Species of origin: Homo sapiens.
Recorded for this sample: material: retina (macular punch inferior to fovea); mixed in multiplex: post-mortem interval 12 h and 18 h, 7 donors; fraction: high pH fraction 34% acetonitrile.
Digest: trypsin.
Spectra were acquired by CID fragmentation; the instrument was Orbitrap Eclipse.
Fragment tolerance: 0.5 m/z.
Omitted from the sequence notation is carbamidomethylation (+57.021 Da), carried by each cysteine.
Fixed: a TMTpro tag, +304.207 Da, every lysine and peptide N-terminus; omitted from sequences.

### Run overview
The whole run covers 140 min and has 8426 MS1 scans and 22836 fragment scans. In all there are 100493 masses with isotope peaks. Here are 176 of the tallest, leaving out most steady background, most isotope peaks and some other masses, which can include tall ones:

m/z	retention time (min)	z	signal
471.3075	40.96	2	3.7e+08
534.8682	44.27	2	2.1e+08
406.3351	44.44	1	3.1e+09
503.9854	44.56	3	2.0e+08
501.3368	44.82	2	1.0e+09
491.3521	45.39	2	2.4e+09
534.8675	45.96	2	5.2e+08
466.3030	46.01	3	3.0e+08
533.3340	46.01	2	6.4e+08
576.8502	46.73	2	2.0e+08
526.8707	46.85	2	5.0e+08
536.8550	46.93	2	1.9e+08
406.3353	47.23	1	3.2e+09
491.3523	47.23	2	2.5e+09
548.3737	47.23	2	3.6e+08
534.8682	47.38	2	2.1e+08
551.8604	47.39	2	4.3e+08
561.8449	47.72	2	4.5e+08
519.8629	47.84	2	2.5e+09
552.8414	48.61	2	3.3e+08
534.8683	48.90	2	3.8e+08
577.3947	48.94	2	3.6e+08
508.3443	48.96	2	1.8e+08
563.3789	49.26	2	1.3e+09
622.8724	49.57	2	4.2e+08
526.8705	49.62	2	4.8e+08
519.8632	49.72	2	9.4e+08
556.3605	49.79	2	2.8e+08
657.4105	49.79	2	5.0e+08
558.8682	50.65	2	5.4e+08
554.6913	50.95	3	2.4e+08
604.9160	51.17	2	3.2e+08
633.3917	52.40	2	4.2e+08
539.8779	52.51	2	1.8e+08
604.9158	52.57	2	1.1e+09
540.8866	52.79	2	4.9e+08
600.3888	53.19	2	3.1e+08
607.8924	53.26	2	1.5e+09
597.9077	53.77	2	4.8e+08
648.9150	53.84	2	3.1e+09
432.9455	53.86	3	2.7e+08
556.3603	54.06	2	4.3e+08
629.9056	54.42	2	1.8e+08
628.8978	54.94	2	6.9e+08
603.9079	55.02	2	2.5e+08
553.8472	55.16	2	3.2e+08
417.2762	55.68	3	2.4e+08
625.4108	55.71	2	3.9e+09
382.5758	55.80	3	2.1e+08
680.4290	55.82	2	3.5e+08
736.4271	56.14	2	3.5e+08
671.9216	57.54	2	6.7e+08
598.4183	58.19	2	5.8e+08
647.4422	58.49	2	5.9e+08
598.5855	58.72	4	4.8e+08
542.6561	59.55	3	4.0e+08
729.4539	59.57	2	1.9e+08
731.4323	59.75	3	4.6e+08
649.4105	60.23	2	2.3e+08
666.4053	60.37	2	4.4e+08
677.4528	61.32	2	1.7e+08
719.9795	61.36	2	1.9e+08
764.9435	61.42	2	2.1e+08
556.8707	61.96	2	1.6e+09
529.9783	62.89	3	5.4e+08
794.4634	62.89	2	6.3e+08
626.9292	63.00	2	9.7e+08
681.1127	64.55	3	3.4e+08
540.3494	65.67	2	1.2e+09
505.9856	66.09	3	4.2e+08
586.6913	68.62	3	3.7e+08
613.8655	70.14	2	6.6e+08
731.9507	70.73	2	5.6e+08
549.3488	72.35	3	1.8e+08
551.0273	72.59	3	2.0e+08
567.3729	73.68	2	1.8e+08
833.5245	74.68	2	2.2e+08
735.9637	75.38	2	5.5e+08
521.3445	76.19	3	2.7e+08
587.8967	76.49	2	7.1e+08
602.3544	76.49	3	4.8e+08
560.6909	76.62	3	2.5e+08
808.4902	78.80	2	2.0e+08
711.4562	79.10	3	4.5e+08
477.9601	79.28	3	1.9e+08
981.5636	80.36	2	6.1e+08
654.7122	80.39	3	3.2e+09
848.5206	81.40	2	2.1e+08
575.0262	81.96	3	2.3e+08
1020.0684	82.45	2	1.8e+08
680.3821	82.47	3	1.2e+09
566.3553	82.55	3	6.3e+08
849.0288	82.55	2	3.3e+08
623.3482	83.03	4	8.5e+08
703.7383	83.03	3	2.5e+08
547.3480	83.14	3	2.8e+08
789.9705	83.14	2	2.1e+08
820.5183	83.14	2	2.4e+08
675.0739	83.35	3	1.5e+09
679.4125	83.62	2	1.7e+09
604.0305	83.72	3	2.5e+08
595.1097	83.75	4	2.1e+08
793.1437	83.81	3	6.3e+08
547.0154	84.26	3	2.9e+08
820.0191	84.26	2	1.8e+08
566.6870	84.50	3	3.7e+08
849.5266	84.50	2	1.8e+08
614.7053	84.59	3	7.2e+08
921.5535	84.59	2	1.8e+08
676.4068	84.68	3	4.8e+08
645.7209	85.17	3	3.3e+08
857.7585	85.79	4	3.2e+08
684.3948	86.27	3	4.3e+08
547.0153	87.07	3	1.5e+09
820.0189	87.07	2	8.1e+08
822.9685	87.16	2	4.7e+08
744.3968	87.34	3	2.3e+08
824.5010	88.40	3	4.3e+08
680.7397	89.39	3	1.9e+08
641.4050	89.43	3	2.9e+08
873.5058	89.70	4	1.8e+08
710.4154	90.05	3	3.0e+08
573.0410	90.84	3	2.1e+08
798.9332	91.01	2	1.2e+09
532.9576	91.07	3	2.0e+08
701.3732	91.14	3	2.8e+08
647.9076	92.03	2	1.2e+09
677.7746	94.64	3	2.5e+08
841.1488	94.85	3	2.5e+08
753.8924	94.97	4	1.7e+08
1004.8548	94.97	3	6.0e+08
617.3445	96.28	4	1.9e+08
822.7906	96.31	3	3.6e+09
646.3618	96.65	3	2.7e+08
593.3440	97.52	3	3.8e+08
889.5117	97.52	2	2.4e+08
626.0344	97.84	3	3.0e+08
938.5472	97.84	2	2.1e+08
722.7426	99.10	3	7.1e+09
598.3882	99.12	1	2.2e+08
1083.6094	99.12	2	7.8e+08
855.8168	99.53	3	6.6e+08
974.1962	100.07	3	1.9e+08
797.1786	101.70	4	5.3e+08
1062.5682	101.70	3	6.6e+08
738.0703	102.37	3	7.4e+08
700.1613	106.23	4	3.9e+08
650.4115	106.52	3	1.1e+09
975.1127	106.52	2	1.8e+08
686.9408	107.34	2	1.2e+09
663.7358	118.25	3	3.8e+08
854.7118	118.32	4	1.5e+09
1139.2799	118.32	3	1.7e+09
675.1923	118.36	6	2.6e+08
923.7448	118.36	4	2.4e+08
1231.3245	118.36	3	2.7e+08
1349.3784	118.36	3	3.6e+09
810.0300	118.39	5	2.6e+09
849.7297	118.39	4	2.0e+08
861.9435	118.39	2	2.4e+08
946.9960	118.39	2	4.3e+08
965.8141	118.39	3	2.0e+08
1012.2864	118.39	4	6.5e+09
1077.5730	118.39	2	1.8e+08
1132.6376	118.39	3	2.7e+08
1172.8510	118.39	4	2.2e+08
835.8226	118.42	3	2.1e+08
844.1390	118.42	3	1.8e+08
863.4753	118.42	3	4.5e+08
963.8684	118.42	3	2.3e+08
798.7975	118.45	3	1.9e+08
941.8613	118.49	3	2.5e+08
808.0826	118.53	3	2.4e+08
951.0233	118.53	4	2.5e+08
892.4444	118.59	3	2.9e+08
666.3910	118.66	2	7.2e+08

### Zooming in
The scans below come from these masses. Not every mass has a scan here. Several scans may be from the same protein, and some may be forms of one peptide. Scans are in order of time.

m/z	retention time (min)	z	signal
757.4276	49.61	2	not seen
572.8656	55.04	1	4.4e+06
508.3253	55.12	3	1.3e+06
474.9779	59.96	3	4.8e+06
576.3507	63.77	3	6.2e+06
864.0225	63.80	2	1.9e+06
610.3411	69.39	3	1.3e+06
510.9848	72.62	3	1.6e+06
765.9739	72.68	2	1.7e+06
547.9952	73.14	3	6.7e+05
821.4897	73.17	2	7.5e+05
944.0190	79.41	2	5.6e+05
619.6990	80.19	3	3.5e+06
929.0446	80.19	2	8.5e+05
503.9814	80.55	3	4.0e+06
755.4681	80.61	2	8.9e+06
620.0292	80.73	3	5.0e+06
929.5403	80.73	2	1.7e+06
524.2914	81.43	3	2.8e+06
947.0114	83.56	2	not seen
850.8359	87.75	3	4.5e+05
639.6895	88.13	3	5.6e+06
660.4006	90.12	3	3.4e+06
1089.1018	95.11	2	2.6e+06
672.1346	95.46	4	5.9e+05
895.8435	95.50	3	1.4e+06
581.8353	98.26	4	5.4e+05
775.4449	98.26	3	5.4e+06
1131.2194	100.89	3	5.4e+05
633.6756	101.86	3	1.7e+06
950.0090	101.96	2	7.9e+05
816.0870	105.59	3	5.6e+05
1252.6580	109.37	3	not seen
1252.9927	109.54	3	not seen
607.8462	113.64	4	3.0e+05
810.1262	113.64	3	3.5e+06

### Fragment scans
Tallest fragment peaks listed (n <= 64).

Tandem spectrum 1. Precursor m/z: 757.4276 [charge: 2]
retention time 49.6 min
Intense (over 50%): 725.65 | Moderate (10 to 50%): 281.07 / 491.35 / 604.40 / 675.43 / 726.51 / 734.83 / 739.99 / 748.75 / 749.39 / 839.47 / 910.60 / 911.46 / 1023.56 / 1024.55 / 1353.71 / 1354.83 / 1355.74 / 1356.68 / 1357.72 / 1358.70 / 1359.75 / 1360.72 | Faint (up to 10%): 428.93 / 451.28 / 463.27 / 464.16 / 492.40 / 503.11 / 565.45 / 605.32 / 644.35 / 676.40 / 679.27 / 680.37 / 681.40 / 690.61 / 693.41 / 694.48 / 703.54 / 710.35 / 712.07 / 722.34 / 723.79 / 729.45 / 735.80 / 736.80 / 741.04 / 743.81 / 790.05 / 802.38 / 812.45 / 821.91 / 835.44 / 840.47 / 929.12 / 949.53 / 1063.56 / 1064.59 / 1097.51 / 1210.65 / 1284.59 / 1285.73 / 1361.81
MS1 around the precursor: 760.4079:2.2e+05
Fragment assignments:
- y1, 451.28
- y2, 565.45
- y4, 839.47
- y5, 910.60
- y6, 1023.56
- b1, 491.35
- b2, 604.40
- b3, 675.43
- b4, 835.44
- b5, 949.53
- b6, 1063.56
- a1, 463.27
- p-H2O++, 748.75
- p-NH3++, 749.39
- b1 isotope, 492.40
- b2 isotope, 605.32
- b3 isotope, 676.40
- y4 isotope, 840.47
Best match: WIACNNK (secure, 99%)
From: Voltage-dependent calcium channel subunit alpha-2/delta-4 (CACNA2D4, Q7Z3S7)

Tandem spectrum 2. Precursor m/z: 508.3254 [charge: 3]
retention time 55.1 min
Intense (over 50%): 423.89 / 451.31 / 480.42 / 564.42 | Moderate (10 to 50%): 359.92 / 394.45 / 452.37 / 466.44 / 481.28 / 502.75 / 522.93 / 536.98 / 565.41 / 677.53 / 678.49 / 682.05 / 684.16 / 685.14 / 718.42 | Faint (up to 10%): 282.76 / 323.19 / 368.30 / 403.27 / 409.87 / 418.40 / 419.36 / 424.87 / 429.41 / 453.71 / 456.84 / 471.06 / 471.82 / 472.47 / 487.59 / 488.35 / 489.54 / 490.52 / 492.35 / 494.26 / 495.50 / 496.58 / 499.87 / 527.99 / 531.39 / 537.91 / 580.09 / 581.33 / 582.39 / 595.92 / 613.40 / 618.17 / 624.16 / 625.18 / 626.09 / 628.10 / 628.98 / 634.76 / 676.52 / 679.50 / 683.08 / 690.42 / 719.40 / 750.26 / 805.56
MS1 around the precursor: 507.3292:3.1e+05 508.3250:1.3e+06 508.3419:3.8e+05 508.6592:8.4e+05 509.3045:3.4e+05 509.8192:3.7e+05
Fragment assignments:
- y1, 451.31
- y2, 564.42
- y3, 677.53
- y4, 805.56
- y4++, 403.27
- b2, 581.33
- b3, 718.42
- b3++, 359.92
- b4++, 423.89
- b5++, 480.42
- b6++, 536.98
- a3, 690.42
- y1 isotope, 452.37
- y2 isotope, 565.41
- b2 isotope, 582.39
- y3 isotope, 678.49
- b3 isotope, 719.40
Best match: LYHQLIK (secure, 98%)
From: Nesprin-2 (SYNE2, Q8WXH0)

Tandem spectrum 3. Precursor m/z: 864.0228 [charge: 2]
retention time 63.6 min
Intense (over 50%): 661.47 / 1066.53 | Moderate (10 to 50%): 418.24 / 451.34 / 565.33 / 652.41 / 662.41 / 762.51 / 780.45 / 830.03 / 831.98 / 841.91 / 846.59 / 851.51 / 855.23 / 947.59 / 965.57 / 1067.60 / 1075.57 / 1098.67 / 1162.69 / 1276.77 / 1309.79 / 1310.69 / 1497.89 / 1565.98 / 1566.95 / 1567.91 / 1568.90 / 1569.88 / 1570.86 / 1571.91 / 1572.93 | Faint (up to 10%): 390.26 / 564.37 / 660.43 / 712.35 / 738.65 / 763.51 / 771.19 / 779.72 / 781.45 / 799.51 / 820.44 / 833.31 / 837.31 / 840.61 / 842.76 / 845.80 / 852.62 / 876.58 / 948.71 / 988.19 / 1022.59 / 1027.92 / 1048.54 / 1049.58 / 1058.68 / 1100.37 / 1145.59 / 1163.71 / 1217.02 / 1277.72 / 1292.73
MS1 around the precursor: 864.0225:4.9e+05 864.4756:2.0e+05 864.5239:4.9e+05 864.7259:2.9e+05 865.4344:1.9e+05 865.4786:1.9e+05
Fragment assignments:
- y1, 451.34
- y2, 564.37
- y3, 661.47
- y4, 762.51
- y5, 876.58
- y6, 947.59
- y7, 1075.57
- y8, 1162.69
- y9, 1309.79
- b1, 418.24
- b2, 565.33
- b3, 652.41
- b4, 780.45
- b5, 851.51
- b6, 965.57
- b7, 1066.53
- b9, 1276.77
- y7-NH3, 1058.68
- y9-NH3, 1292.73
- b7-H2O, 1048.54
- b7-NH3, 1049.58
- a1, 390.26
- p-H2O++, 855.23
- y3 isotope, 662.41
- b4 isotope, 781.45
- b5 isotope, 852.62
- y6 isotope, 948.71
- b7 isotope, 1067.60
- b9 isotope, 1277.72
- y9 isotope, 1310.69
Best match: IFSQANTPLK (secure, 99%)
From: Long-chain-fatty-acid--CoA ligase 6 (ACSL6, Q9UKU0)

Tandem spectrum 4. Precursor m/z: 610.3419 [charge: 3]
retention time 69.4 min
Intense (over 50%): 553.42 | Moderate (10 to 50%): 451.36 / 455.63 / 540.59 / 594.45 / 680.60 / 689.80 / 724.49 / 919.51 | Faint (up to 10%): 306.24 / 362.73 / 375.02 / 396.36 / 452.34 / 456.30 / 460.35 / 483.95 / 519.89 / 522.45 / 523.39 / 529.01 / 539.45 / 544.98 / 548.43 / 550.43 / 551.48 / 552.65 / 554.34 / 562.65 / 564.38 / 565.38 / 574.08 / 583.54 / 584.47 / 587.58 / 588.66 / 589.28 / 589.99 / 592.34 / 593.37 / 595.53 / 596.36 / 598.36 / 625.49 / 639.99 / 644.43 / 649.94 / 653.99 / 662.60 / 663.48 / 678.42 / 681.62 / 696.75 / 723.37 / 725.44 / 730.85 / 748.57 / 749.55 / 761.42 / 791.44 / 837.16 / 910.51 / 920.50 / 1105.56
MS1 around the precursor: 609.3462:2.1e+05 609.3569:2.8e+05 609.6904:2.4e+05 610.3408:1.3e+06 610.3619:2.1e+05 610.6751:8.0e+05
Fragment assignments:
- y1, 451.36
- y3, 724.49
- y4, 910.51
- y4++, 455.63
- y5++, 519.89
- b3, 678.42
- b4, 791.44
- b5, 919.51
- b5++, 460.35
- b6, 1105.56
- b6++, 553.42
- b8++, 689.80
- y2-NH3, 594.45
- y1 isotope, 452.34
- y3 isotope, 725.44
- b5 isotope, 920.50
Best match: VNCIQWICK (secure, 99%)
From: Elongator complex protein 2 (ELP2, Q6IA86)

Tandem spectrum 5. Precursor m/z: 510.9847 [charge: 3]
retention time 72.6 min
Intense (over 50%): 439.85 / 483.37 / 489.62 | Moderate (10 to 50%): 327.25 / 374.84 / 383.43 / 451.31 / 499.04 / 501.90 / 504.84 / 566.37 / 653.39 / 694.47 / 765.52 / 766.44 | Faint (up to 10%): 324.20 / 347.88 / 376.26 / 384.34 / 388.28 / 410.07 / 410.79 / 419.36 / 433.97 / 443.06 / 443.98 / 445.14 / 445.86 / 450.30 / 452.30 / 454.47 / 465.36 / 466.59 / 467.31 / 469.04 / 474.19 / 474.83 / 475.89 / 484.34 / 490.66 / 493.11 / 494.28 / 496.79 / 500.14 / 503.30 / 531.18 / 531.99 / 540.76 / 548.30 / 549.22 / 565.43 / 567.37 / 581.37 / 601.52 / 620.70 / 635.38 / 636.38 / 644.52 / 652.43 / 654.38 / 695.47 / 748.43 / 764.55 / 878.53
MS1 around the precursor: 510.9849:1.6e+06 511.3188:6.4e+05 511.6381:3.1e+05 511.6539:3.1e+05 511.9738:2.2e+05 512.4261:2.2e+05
Fragment assignments:
- y1, 451.31
- y2, 566.37
- y3, 653.39
- y3++, 327.25
- y5++, 419.36
- b2, 581.37
- b3, 694.47
- b4, 765.52
- b4++, 383.43
- b5, 878.53
- b5++, 439.85
- b6++, 483.37
- y3-H2O, 635.38
- y1 isotope, 452.30
- y2 isotope, 567.37
- y3-H2O isotope, 636.38
- y3 isotope, 654.38
- b3 isotope, 695.47
Best match: LYLALSDK (secure, 99%)
From: Nesprin-2 (SYNE2, Q8WXH0)

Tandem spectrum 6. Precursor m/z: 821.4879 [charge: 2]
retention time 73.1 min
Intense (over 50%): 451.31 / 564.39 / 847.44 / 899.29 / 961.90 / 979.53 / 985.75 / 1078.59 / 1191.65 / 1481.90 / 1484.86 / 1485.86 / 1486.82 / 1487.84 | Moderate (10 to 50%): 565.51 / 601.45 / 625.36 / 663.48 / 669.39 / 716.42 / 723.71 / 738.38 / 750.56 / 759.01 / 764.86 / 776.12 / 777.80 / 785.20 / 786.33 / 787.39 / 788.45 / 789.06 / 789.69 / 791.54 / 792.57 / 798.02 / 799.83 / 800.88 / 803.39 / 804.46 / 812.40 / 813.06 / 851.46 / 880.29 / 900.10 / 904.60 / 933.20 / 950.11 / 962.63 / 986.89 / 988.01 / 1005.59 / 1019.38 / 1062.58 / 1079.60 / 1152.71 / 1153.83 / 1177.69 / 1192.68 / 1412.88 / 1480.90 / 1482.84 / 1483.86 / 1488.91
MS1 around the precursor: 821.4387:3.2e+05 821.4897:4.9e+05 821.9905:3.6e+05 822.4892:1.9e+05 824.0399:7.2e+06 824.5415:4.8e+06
Fragment assignments:
- y1, 451.31
- y2, 564.39
- y3, 663.48
- y4, 791.54
- y5, 904.60
- y7, 1177.69
- b2, 625.36
- b3, 738.38
- b4, 851.46
- b5, 979.53
- b6, 1078.59
- b7, 1191.65
- p-H2O++, 812.40
- y2 isotope, 565.51
- y4 isotope, 792.57
- b6 isotope, 1079.60
- b7 isotope, 1192.68
Best match: CCILQVLK (secure, 99%)
From: Nesprin-2 (SYNE2, Q8WXH0)

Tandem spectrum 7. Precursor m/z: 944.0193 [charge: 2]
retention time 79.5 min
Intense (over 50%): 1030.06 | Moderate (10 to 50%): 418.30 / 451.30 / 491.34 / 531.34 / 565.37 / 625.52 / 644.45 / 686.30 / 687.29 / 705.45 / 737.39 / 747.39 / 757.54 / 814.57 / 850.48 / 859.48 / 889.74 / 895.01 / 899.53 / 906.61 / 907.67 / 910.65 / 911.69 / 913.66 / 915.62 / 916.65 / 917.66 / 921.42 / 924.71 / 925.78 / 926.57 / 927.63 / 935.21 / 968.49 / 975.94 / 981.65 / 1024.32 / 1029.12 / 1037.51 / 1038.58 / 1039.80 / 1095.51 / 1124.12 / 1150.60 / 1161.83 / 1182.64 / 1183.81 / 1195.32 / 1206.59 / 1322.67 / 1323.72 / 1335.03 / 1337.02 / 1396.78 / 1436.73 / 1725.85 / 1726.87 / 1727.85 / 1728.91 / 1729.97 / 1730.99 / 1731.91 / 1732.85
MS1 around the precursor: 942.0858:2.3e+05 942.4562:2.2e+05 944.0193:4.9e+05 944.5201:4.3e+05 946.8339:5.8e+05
Fragment assignments:
- y1, 451.30
- y2, 565.37
- y4, 737.39
- y5, 850.48
- y6, 981.65
- y7, 1095.51
- y8, 1182.64
- y10, 1396.78
- b1, 491.34
- b3, 705.45
- b5, 906.61
- b6, 1037.51
- b7, 1150.60
- b9, 1322.67
- b10, 1436.73
- p-H2O++, 935.21
- b5 isotope, 907.67
- b6 isotope, 1038.58
- y8 isotope, 1183.81
- b9 isotope, 1323.72
Best match: WTLSNMLGDNK (secure, 99%)
From: Charged multivesicular body protein 7 (CHMP7, Q8WUX9)

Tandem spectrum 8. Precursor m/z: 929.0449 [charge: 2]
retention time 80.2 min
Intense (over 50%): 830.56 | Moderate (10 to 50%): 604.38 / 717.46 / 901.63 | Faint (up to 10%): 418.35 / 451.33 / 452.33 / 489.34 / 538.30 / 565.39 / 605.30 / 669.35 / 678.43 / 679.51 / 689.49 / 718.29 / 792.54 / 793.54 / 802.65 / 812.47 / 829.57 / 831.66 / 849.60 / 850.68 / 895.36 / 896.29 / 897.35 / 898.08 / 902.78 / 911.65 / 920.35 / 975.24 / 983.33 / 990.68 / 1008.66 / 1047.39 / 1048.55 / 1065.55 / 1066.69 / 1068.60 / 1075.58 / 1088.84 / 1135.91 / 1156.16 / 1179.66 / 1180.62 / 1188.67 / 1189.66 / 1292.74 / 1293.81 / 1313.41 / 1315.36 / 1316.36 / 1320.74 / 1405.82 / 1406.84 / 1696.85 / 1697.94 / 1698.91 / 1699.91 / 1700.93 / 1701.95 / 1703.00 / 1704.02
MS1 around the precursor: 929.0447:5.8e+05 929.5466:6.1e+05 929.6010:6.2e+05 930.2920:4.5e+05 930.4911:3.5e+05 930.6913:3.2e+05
Fragment assignments:
- y1, 451.33
- y2, 538.30
- y3, 669.35
- y5, 911.65
- y6, 1008.66
- y7, 1065.55
- y8, 1179.66
- b1, 452.33
- b2, 565.39
- b3, 678.43
- b4, 792.54
- b5, 849.60
- b7, 1075.58
- b8, 1188.67
- b10, 1406.84
- y7-NH3, 1048.55
- b3 isotope, 679.51
- b5 isotope, 850.68
- y7 isotope, 1066.69
- y8 isotope, 1180.62
Best match: FLINGPEIMSK (secure, 99%)
From: Transitional endoplasmic reticulum ATPase (VCP, P55072)

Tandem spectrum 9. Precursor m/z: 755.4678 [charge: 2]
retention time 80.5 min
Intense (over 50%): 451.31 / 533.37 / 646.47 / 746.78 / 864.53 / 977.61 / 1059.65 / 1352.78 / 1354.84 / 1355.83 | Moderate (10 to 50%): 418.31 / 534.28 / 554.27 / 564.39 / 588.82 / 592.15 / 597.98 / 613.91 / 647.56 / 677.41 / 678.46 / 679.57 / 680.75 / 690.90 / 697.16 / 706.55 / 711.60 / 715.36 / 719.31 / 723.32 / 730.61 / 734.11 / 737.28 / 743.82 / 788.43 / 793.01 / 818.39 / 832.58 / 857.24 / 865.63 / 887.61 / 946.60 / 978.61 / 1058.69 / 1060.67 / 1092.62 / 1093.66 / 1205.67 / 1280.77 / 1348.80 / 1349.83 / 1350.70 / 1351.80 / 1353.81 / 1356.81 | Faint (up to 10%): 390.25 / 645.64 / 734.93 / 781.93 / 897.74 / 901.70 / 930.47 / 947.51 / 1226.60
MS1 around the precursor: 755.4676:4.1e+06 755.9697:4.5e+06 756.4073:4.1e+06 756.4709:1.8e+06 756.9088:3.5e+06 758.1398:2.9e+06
Fragment assignments:
- y1, 451.31
- y2, 564.39
- y3, 678.46
- y4, 864.53
- y5, 977.61
- y6, 1092.62
- b1, 418.31
- b2, 533.37
- b3, 646.47
- b4, 832.58
- b5, 946.60
- b6, 1059.65
- a1, 390.25
- p-H2O++, 746.78
- b2 isotope, 534.28
- b3 isotope, 647.56
- y3 isotope, 679.57
- y4 isotope, 865.63
- b5 isotope, 947.51
- y5 isotope, 978.61
- b6 isotope, 1060.67
- y6 isotope, 1093.66
Best match: LDIWNIK (secure, 99%)
From: Nesprin-2 (SYNE2, Q8WXH0)

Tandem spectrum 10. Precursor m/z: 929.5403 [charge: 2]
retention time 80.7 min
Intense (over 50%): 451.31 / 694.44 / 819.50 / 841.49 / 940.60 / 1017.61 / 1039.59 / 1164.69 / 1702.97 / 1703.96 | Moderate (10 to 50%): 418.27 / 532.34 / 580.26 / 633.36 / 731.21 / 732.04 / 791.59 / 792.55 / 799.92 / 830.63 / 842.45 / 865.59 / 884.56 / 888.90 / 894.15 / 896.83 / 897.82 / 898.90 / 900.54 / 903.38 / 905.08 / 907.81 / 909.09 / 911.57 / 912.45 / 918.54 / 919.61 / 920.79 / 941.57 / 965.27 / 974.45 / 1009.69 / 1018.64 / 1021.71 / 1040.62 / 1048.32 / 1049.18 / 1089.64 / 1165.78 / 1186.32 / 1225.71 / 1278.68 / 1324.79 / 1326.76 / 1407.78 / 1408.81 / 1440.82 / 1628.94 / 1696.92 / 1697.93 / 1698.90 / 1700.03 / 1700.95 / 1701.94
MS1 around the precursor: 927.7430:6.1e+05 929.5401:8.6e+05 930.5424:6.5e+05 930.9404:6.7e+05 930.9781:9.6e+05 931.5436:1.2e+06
Fragment assignments:
- y1, 451.31
- y2, 580.26
- y3, 694.44
- y4, 841.49
- y5, 940.60
- y6, 1039.59
- y7, 1225.71
- y8, 1326.76
- y9, 1440.82
- b1, 418.27
- b2, 532.34
- b3, 633.36
- b4, 819.50
- b5, 918.54
- b6, 1017.61
- b7, 1164.69
- b8, 1278.68
- b9, 1407.78
- y6-H2O, 1021.71
- b5-H2O, 900.54
- p-H2O++, 920.79
- y4 isotope, 842.45
- b5 isotope, 919.61
- y5 isotope, 941.57
- b6 isotope, 1018.64
- y6 isotope, 1040.62
- b7 isotope, 1165.78
- b9 isotope, 1408.81
Best match: LNTWVVFNEK (secure, 99%)
From: Nesprin-2 (SYNE2, Q8WXH0)

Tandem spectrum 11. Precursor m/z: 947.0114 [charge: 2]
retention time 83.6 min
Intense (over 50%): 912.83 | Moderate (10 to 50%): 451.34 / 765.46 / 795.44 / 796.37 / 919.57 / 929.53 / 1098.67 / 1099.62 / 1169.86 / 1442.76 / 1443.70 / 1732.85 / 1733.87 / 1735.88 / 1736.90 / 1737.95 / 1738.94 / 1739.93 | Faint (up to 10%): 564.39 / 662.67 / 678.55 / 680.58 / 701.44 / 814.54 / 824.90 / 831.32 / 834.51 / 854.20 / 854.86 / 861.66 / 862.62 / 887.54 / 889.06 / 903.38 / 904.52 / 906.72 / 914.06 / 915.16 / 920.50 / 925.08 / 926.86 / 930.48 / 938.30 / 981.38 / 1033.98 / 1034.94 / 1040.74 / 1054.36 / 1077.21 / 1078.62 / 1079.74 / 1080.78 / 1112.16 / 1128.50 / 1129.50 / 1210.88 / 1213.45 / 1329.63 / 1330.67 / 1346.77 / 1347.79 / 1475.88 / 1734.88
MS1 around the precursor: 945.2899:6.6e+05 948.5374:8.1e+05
Fragment assignments:
- y1, 451.34
- y2, 564.39
- y3, 678.55
- y4, 765.46
- y5, 912.83
- y6, 1098.67
- b4, 795.44
- b5, 981.38
- b6, 1128.50
- b8, 1329.63
- b9, 1442.76
- p-H2O++, 938.30
- b4 isotope, 796.37
- y6 isotope, 1099.62
- b6 isotope, 1129.50
- b8 isotope, 1330.67
- b9 isotope, 1443.70
Best match: NFNDWFSNIK (secure, 99%)
From: Nesprin-2 (SYNE2, Q8WXH0)

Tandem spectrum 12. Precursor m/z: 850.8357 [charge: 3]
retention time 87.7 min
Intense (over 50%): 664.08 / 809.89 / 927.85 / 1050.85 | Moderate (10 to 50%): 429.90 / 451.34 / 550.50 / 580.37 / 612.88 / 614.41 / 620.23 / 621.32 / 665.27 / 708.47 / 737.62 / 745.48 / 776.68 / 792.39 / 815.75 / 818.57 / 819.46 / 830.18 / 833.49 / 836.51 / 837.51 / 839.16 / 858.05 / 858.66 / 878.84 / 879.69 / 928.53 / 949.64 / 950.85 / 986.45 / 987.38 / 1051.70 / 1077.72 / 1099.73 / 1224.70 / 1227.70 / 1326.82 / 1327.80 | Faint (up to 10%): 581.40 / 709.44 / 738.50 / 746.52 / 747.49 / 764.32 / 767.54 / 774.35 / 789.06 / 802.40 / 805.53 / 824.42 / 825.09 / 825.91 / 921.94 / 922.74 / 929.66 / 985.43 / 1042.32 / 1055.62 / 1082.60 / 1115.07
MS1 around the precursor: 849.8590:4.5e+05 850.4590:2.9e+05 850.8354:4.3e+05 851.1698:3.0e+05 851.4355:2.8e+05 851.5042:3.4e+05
Fragment assignments:
- y1, 451.34
- y2, 580.37
- y3, 708.47
- y4, 836.51
- y5, 949.64
- y6, 1077.72
- y7, 1224.70
- y7++, 612.88
- b4, 745.48
- b7, 1099.73
- b7++, 550.50
- b8, 1227.70
- b9, 1326.82
- b9++, 664.08
- b10++, 737.62
- b12++, 858.05
- b13++, 921.94
- b15++, 1050.85
- b3-H2O or b8++, 614.41
- b14++ or b6, 986.45
- y2 isotope, 581.40
- y3 isotope, 709.44
- b4 isotope, 746.52
- y4 isotope, 837.51
- b9 isotope, 1327.80
Best match: AQQLLQLQVFQLQQEK (secure, 99%)
From: Leucine zipper putative tumor suppressor 2 (LZTS2, Q9BRK4)

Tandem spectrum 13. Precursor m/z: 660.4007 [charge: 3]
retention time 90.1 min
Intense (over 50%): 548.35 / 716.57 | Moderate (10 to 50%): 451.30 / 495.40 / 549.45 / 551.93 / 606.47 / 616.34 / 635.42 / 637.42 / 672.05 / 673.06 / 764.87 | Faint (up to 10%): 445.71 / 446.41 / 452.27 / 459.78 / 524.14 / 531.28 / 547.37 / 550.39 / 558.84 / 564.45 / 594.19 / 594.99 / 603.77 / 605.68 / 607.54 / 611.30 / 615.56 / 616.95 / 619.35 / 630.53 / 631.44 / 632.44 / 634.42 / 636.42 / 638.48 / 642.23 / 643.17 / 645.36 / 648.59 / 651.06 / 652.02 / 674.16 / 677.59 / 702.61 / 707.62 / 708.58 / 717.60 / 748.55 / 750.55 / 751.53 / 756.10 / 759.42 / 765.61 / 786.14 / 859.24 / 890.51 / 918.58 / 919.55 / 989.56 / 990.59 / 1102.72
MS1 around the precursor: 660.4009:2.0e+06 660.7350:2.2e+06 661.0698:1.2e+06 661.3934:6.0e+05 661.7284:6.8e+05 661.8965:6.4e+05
Fragment assignments:
- y1, 451.30
- y2, 548.35
- y3, 635.42
- y4, 748.55
- b5, 890.51
- b6, 989.56
- b6++, 495.40
- b7, 1102.72
- b7++, 551.93
- b8++, 616.34
- b9++, 673.06
- b10++, 716.57
- b11++, 764.87
- y2-NH3, 531.28
- y1 isotope, 452.27
- y2 isotope, 549.45
- y3 isotope, 636.42
Best match: VLQNMVLELSPK (secure, 99%)
From: Nesprin-2 (SYNE2, Q8WXH0)

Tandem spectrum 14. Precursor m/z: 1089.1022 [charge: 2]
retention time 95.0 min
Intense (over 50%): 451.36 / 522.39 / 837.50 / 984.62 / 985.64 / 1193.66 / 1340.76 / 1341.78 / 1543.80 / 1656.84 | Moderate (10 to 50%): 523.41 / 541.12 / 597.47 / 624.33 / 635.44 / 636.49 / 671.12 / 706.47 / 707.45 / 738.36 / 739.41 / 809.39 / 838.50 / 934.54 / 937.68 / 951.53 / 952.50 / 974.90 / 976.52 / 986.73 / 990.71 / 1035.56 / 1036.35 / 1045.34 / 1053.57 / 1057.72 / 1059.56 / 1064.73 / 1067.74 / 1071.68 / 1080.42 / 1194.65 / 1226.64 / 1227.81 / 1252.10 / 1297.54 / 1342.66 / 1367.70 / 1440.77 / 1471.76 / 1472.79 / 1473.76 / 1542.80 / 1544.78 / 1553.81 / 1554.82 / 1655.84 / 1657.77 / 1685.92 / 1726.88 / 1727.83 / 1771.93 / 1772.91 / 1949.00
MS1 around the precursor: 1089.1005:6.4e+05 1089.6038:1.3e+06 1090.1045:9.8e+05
Fragment assignments:
- y1, 451.36
- y2, 522.39
- y3, 635.44
- y4, 706.47
- y6, 984.62
- y8, 1226.64
- y9, 1340.76
- y9++, 671.12
- y11, 1553.81
- y13, 1771.93
- b3, 624.33
- b4, 738.36
- b6, 951.53
- b8, 1193.66
- b10, 1471.76
- b11, 1542.80
- b12, 1655.84
- b13, 1726.88
- b6-NH3, 934.54
- a5, 809.39
- b5 or y5, 837.50
- y2 isotope, 523.41
- y3 isotope, 636.49
- y4 isotope, 707.45
- b4 isotope, 739.41
- b6 isotope, 952.50
- y6 isotope, 985.64
- b8 isotope, 1194.65
- y8 isotope, 1227.81
- y9 isotope, 1341.78
- b11 isotope, 1543.80
- y13 isotope, 1772.91
Best match: TSMNVNEIFMAIAK (favoured, 70%) or TAM[Oxidation]NVNEIFMAIAK (outside chance, 30%)
The fragments do not clearly separate these candidates.
From: Ras-related protein Rab-5A (RAB5A, P20339), if the peptide is right

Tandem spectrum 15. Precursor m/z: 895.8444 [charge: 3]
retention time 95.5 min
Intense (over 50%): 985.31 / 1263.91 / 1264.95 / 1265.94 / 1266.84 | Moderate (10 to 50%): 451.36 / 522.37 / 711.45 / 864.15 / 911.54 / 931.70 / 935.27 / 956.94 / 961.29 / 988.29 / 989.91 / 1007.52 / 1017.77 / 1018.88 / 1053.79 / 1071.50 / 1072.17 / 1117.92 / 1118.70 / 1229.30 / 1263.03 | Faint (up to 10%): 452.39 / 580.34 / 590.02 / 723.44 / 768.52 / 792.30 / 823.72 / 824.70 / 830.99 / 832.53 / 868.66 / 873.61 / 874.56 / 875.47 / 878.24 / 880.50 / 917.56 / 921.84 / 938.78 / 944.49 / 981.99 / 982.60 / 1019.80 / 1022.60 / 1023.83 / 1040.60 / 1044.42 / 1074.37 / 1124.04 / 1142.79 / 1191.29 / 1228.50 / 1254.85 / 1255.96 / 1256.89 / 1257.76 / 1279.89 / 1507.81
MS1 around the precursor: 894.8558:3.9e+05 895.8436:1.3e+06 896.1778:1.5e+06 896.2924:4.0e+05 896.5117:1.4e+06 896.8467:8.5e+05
Fragment assignments:
- y1, 451.36
- y2, 580.34
- y3, 711.45
- y5, 911.54
- y6, 1040.60
- y10, 1507.81
- y11++, 832.53
- y13++, 938.78
- y14++, 981.99
- y15++, 1017.77
- y16++, 1074.37
- y17++, 1117.92
- b4, 723.44
- b8++, 590.02
- b14++, 931.70
- b15++, 988.29
- b16++, 1053.79
- b9-H2O, 1257.76
Best match: FSLASVLRPLQEESIMEK (secure, 99%)
From: Nesprin-2 (SYNE2, Q8WXH0)

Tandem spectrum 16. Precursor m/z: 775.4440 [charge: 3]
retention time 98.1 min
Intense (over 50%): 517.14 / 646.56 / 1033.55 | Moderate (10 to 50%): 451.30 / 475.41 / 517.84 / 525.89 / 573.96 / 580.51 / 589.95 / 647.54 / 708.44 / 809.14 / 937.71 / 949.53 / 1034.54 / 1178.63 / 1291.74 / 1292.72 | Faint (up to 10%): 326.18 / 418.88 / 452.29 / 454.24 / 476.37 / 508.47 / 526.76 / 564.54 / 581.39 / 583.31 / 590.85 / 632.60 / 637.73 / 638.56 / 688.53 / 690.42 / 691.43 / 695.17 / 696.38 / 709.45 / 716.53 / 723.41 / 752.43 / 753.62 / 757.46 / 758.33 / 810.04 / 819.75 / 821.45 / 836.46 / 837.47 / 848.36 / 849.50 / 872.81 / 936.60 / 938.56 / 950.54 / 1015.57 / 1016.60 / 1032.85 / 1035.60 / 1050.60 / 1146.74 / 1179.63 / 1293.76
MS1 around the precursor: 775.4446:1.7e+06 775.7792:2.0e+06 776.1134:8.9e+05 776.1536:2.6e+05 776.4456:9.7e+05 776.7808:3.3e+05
Fragment assignments:
- y1, 451.30
- y3, 708.44
- y4, 821.45
- y5, 936.60
- y6, 1033.55
- y6++, 517.14
- y7, 1146.74
- y7++, 573.96
- y9++, 688.53
- b3, 723.41
- b4, 836.46
- b5, 949.53
- b5++, 475.41
- b6, 1050.60
- b6++, 525.89
- b7, 1178.63
- b7++, 589.95
- b8, 1291.74
- b8++, 646.56
- b10++, 752.43
- b11++, 809.14
- b13++, 937.71
- y3-H2O, 690.42
- y3-NH3, 691.43
- y6-H2O, 1015.57
- y1 isotope, 452.29
- y3 isotope, 709.45
- b4 isotope, 837.47
- b5 isotope, 950.54
- y6 isotope, 1034.54
- b7 isotope, 1179.63
- b8 isotope, 1292.72
Best match: WTMLITQLPDIQEK (secure, 99%)
From: Nesprin-2 (SYNE2, Q8WXH0)

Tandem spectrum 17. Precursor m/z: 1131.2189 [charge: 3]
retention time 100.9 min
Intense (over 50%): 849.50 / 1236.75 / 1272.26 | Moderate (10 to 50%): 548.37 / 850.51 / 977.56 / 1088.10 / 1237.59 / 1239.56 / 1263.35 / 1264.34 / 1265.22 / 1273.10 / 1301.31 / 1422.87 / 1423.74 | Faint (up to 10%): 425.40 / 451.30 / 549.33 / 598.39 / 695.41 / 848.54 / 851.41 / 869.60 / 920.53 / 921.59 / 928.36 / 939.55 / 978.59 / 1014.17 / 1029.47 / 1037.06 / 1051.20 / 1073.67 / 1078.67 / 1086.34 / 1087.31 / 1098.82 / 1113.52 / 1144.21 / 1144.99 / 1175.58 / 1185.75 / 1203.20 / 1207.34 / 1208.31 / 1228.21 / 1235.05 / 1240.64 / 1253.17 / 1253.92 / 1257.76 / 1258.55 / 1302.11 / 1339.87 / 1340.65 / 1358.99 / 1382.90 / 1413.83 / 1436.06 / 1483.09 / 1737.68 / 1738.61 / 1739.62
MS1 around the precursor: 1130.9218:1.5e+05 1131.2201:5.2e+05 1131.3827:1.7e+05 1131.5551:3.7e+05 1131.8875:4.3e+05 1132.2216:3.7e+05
Fragment assignments:
- y1, 451.30
- y2, 548.37
- y3, 695.41
- y5, 849.50
- y5++, 425.40
- y6, 920.53
- y7, 977.56
- b6, 928.36
- b7, 1029.47
- b13, 1737.68
- b13++, 869.60
- b16++, 1014.17
- b18++, 1144.21
- b20++, 1236.75
- b21++, 1272.26
- b24++, 1422.87
- b15-H2O++, 939.55
- b21-H2O++, 1263.35
- y2 isotope, 549.33
- y5 isotope, 850.51
- y6 isotope, 921.59
- y7 isotope, 978.59
- b13 isotope, 1738.61
Best match: ACDGGYTSSCFNLSAMFLQGAPGFPK (probable, 90%)
From: Cytochrome c oxidase assembly factor 7 (COA7, Q96BR5)

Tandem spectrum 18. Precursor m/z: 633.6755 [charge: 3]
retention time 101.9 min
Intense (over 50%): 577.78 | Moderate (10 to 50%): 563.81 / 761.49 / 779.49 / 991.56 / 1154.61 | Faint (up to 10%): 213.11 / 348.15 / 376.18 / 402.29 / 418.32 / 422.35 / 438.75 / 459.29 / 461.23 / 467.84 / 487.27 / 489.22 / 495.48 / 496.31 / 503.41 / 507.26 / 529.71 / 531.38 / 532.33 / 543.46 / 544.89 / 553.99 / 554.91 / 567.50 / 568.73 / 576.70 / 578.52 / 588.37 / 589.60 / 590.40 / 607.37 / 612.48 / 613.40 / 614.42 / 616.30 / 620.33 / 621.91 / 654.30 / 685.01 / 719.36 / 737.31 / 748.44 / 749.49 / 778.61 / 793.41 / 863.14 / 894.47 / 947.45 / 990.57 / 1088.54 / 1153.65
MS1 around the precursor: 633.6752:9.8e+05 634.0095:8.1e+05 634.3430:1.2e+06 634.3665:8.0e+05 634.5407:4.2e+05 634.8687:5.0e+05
Fragment assignments:
- y4, 531.38
- b6++, 503.41
- b7++, 553.99
- b9++, 685.01
- b7-H2O++, 544.89
- a1, 376.18
- y4 isotope, 532.33
Best match: VLACWATYVENLR (probable, 90%)
From: Nesprin-2 (SYNE2, Q8WXH0)

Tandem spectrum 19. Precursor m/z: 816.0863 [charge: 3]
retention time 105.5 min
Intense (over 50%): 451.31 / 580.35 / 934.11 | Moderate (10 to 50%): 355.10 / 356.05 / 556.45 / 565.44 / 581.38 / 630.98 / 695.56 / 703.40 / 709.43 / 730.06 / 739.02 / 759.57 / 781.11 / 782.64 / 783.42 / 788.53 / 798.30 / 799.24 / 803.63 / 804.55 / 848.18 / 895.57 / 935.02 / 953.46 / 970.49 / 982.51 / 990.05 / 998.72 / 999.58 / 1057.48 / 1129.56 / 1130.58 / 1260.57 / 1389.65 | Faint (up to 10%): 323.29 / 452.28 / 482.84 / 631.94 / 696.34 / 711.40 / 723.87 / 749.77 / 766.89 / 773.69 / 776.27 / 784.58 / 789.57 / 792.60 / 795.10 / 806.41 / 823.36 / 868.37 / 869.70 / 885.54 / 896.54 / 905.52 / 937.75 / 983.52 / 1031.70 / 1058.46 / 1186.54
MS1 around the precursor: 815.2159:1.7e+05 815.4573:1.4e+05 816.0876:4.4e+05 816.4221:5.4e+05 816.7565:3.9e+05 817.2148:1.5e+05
Fragment assignments:
- y1, 451.31
- y2, 580.35
- y3, 709.43
- y4, 823.36
- y5, 970.49
- y6, 1057.48
- y7, 1186.54
- y10++, 776.27
- y14++, 990.05
- b5, 895.57
- b6, 982.51
- b7, 1129.56
- b7++, 565.44
- b8, 1260.57
- b8++, 630.98
- b9, 1389.65
- b9++, 695.56
- b10++, 739.02
- b12++, 869.70
- b13++, 934.11
- b14++, 998.72
- y4-NH3, 806.41
- y5-NH3, 953.46
- y9-H2O++, 723.87
- b7-H2O++, 556.45
- b10-H2O++, 730.06
- b11-H2O++, 803.63
- y1 isotope, 452.28
- y2 isotope, 581.38
- b5 isotope, 896.54
- b6 isotope, 983.52
- y6 isotope, 1058.46
- b7 isotope, 1130.58
Best match: YNSLLSFMESFNEEK (secure, 99%)
From: Nesprin-2 (SYNE2, Q8WXH0)

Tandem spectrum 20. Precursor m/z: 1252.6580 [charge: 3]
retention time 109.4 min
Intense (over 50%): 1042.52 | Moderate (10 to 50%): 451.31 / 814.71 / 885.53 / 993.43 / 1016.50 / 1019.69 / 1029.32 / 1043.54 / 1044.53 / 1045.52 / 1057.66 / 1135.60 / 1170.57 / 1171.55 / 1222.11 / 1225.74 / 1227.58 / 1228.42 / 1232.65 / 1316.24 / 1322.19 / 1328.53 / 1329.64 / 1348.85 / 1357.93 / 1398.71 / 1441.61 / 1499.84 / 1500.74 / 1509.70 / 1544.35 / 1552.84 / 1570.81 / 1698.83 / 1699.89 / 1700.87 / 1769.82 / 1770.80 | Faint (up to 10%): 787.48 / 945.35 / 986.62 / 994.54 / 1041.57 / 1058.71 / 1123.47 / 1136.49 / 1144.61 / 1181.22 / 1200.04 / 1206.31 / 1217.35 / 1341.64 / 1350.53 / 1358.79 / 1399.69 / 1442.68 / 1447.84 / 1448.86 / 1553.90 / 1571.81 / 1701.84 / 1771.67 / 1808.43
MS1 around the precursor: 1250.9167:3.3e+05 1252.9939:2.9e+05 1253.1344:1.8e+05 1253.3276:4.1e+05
Fragment assignments:
- y1, 451.31
- y5, 945.35
- y6, 1042.52
- y8, 1227.58
- y9, 1328.53
- y10, 1441.61
- y17++, 1029.32
- y24++, 1350.53
- b5, 787.48
- b7, 986.62
- b8, 1057.66
- b11, 1398.71
- b12, 1499.84
- b13, 1570.81
- b15, 1698.83
- b16, 1769.82
- b16++, 885.53
- b26++, 1357.93
- b13-H2O, 1552.84
- b20-H2O++, 1019.69
- b26-H2O++, 1348.85
- y7 or b9, 1170.57
- y6 isotope, 1043.54
- b8 isotope, 1058.71
- y8 isotope, 1228.42
- y9 isotope, 1329.64
- b11 isotope, 1399.69
- y10 isotope, 1442.68
- b12 isotope, 1500.74
- b13-H2O isotope, 1553.90
- b13 isotope, 1571.81
- b16 isotope, 1770.80
Best match: SNPAIQAAIDLTAGAAGGTACVLTGQPFDTMK (secure, 99%)
From: Mitochondrial ornithine transporter 1 (SLC25A15, Q9Y619)

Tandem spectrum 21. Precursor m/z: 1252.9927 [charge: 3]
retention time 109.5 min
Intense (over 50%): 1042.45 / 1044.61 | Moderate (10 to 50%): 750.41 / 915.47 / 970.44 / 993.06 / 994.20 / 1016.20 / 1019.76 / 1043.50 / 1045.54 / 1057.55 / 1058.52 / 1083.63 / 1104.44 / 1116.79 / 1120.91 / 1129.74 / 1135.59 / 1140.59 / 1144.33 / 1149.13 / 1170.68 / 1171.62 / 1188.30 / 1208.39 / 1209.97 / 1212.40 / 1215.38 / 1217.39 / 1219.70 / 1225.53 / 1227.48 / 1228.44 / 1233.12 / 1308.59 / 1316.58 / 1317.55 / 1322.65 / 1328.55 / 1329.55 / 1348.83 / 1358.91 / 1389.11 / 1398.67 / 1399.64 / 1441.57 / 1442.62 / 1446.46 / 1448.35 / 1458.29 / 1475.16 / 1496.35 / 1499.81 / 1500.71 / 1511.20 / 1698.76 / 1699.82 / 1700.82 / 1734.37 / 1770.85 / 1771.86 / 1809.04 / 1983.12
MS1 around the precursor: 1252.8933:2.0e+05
Fragment assignments:
- y6, 1042.45
- y8, 1227.48
- y9, 1328.55
- y10, 1441.57
- y16++, 994.20
- b6, 915.47
- b8, 1057.55
- b11, 1398.67
- b12, 1499.81
- b15, 1698.76
- b19++, 993.06
- b22-H2O++, 1149.13
- b26-H2O++, 1348.83
- b9 or y7, 1170.68
- y6 isotope, 1043.50
- b8 isotope, 1058.52
- y9 isotope, 1329.55
- b11 isotope, 1399.64
- b12 isotope, 1500.71
Best match: SNPAIQAAIDLTAGAAGGTACVLTGQPFDTMK selected as M+1 (probable, 90%)
From: Mitochondrial ornithine transporter 1 (SLC25A15, Q9Y619)

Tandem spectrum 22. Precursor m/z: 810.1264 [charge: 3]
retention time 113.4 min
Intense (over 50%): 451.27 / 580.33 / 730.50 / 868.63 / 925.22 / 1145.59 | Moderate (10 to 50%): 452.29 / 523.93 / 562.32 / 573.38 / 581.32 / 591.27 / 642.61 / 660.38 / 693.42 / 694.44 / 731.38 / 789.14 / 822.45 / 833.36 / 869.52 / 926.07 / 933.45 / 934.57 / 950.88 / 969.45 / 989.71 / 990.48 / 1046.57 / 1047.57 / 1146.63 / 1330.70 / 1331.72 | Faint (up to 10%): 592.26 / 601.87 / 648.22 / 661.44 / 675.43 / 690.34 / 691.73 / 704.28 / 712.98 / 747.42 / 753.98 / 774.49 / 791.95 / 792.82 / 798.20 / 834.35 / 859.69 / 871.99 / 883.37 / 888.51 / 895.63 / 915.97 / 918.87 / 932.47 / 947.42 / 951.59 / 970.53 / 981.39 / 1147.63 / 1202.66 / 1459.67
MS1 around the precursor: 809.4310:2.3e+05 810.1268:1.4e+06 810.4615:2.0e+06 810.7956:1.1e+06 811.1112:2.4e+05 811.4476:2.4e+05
Fragment assignments:
- y1, 451.27
- y2, 580.33
- y3, 693.42
- y4, 822.45
- y5, 969.45
- y8++, 642.61
- y9++, 691.73
- b3, 660.38
- b4, 747.42
- b5, 933.45
- b6, 1046.57
- b6++, 523.93
- b7, 1145.59
- b7++, 573.38
- b8, 1202.66
- b8++, 601.87
- b9, 1330.70
- b10, 1459.67
- b10++, 730.50
- b12++, 868.63
- b13++, 925.22
- b14++, 989.71
- y2-H2O, 562.32
- y3-H2O, 675.43
- y5-H2O, 951.59
- y13-H2O++, 932.47
- b13-H2O++, 915.97
- y1 isotope, 452.29
- y2 isotope, 581.32
- b3 isotope, 661.44
- y3 isotope, 694.44
- b5 isotope, 934.57
- y5 isotope, 970.53
- b6 isotope, 1047.57
- b7 isotope, 1146.63
- b9 isotope, 1331.72
Best match: ELISWLVGQEFELEK (secure, 99%)
From: Nesprin-2 (SYNE2, Q8WXH0)

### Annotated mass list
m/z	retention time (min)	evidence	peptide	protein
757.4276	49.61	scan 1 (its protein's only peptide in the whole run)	WIACNNK	CACNA2D4 (rests on one peptide)
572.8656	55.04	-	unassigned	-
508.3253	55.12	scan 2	LYHQLIK	SYNE2
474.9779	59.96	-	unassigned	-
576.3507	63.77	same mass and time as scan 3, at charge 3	IFSQANTPLK	ACSL6
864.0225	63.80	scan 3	IFSQANTPLK	ACSL6
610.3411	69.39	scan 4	VNCIQWICK	ELP2
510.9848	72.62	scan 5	LYLALSDK	SYNE2
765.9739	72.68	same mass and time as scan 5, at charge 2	LYLALSDK	SYNE2
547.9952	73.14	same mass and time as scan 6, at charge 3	CCILQVLK	SYNE2
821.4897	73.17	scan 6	CCILQVLK	SYNE2
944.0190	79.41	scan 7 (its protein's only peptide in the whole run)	WTLSNMLGDNK	CHMP7 (rests on one peptide)
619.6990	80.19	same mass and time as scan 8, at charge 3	FLINGPEIMSK	VCP
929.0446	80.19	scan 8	FLINGPEIMSK	VCP
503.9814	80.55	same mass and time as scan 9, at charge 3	LDIWNIK	SYNE2
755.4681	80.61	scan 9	LDIWNIK	SYNE2
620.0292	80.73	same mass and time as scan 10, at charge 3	LNTWVVFNEK	SYNE2
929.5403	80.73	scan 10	LNTWVVFNEK	SYNE2
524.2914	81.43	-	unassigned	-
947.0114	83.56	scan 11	NFNDWFSNIK	SYNE2
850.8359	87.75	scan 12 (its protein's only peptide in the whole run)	AQQLLQLQVFQLQQEK	LZTS2 (rests on one peptide)
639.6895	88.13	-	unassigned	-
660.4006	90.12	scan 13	VLQNMVLELSPK	SYNE2
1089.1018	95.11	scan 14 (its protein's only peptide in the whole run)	TSMNVNEIFMAIAK (uncertain)	RAB5A, if the peptide is right (rests on one peptide)
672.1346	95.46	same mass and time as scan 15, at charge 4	FSLASVLRPLQEESIMEK	SYNE2
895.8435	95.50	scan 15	FSLASVLRPLQEESIMEK	SYNE2
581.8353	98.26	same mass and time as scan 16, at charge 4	WTMLITQLPDIQEK	SYNE2
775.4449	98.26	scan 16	WTMLITQLPDIQEK	SYNE2
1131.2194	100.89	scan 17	ACDGGYTSSCFNLSAMFLQGAPGFPK	COA7
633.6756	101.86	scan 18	VLACWATYVENLR	SYNE2
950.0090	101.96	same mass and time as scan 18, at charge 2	VLACWATYVENLR	SYNE2
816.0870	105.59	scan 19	YNSLLSFMESFNEEK	SYNE2
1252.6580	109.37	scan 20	SNPAIQAAIDLTAGAAGGTACVLTGQPFDTMK	SLC25A15
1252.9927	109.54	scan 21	SNPAIQAAIDLTAGAAGGTACVLTGQPFDTMK selected as M+1	SLC25A15
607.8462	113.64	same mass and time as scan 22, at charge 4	ELISWLVGQEFELEK	SYNE2
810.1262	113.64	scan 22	ELISWLVGQEFELEK	SYNE2

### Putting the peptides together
- Scans 2, 5, 6, 9, 10, 11, 13, 15, 16, 18, 19 and 22: 12 peptides of Nesprin-2 (SYNE2, Q8WXH0). These scans cover residues 329-343, 502-508, 584-596, 1089-1106, 1846-1855, 1912-1926, 2993-3000, 3136-3147, 4578-4585, 4645-4651, 5037-5050 and 5916-5925 of its 6885 residues.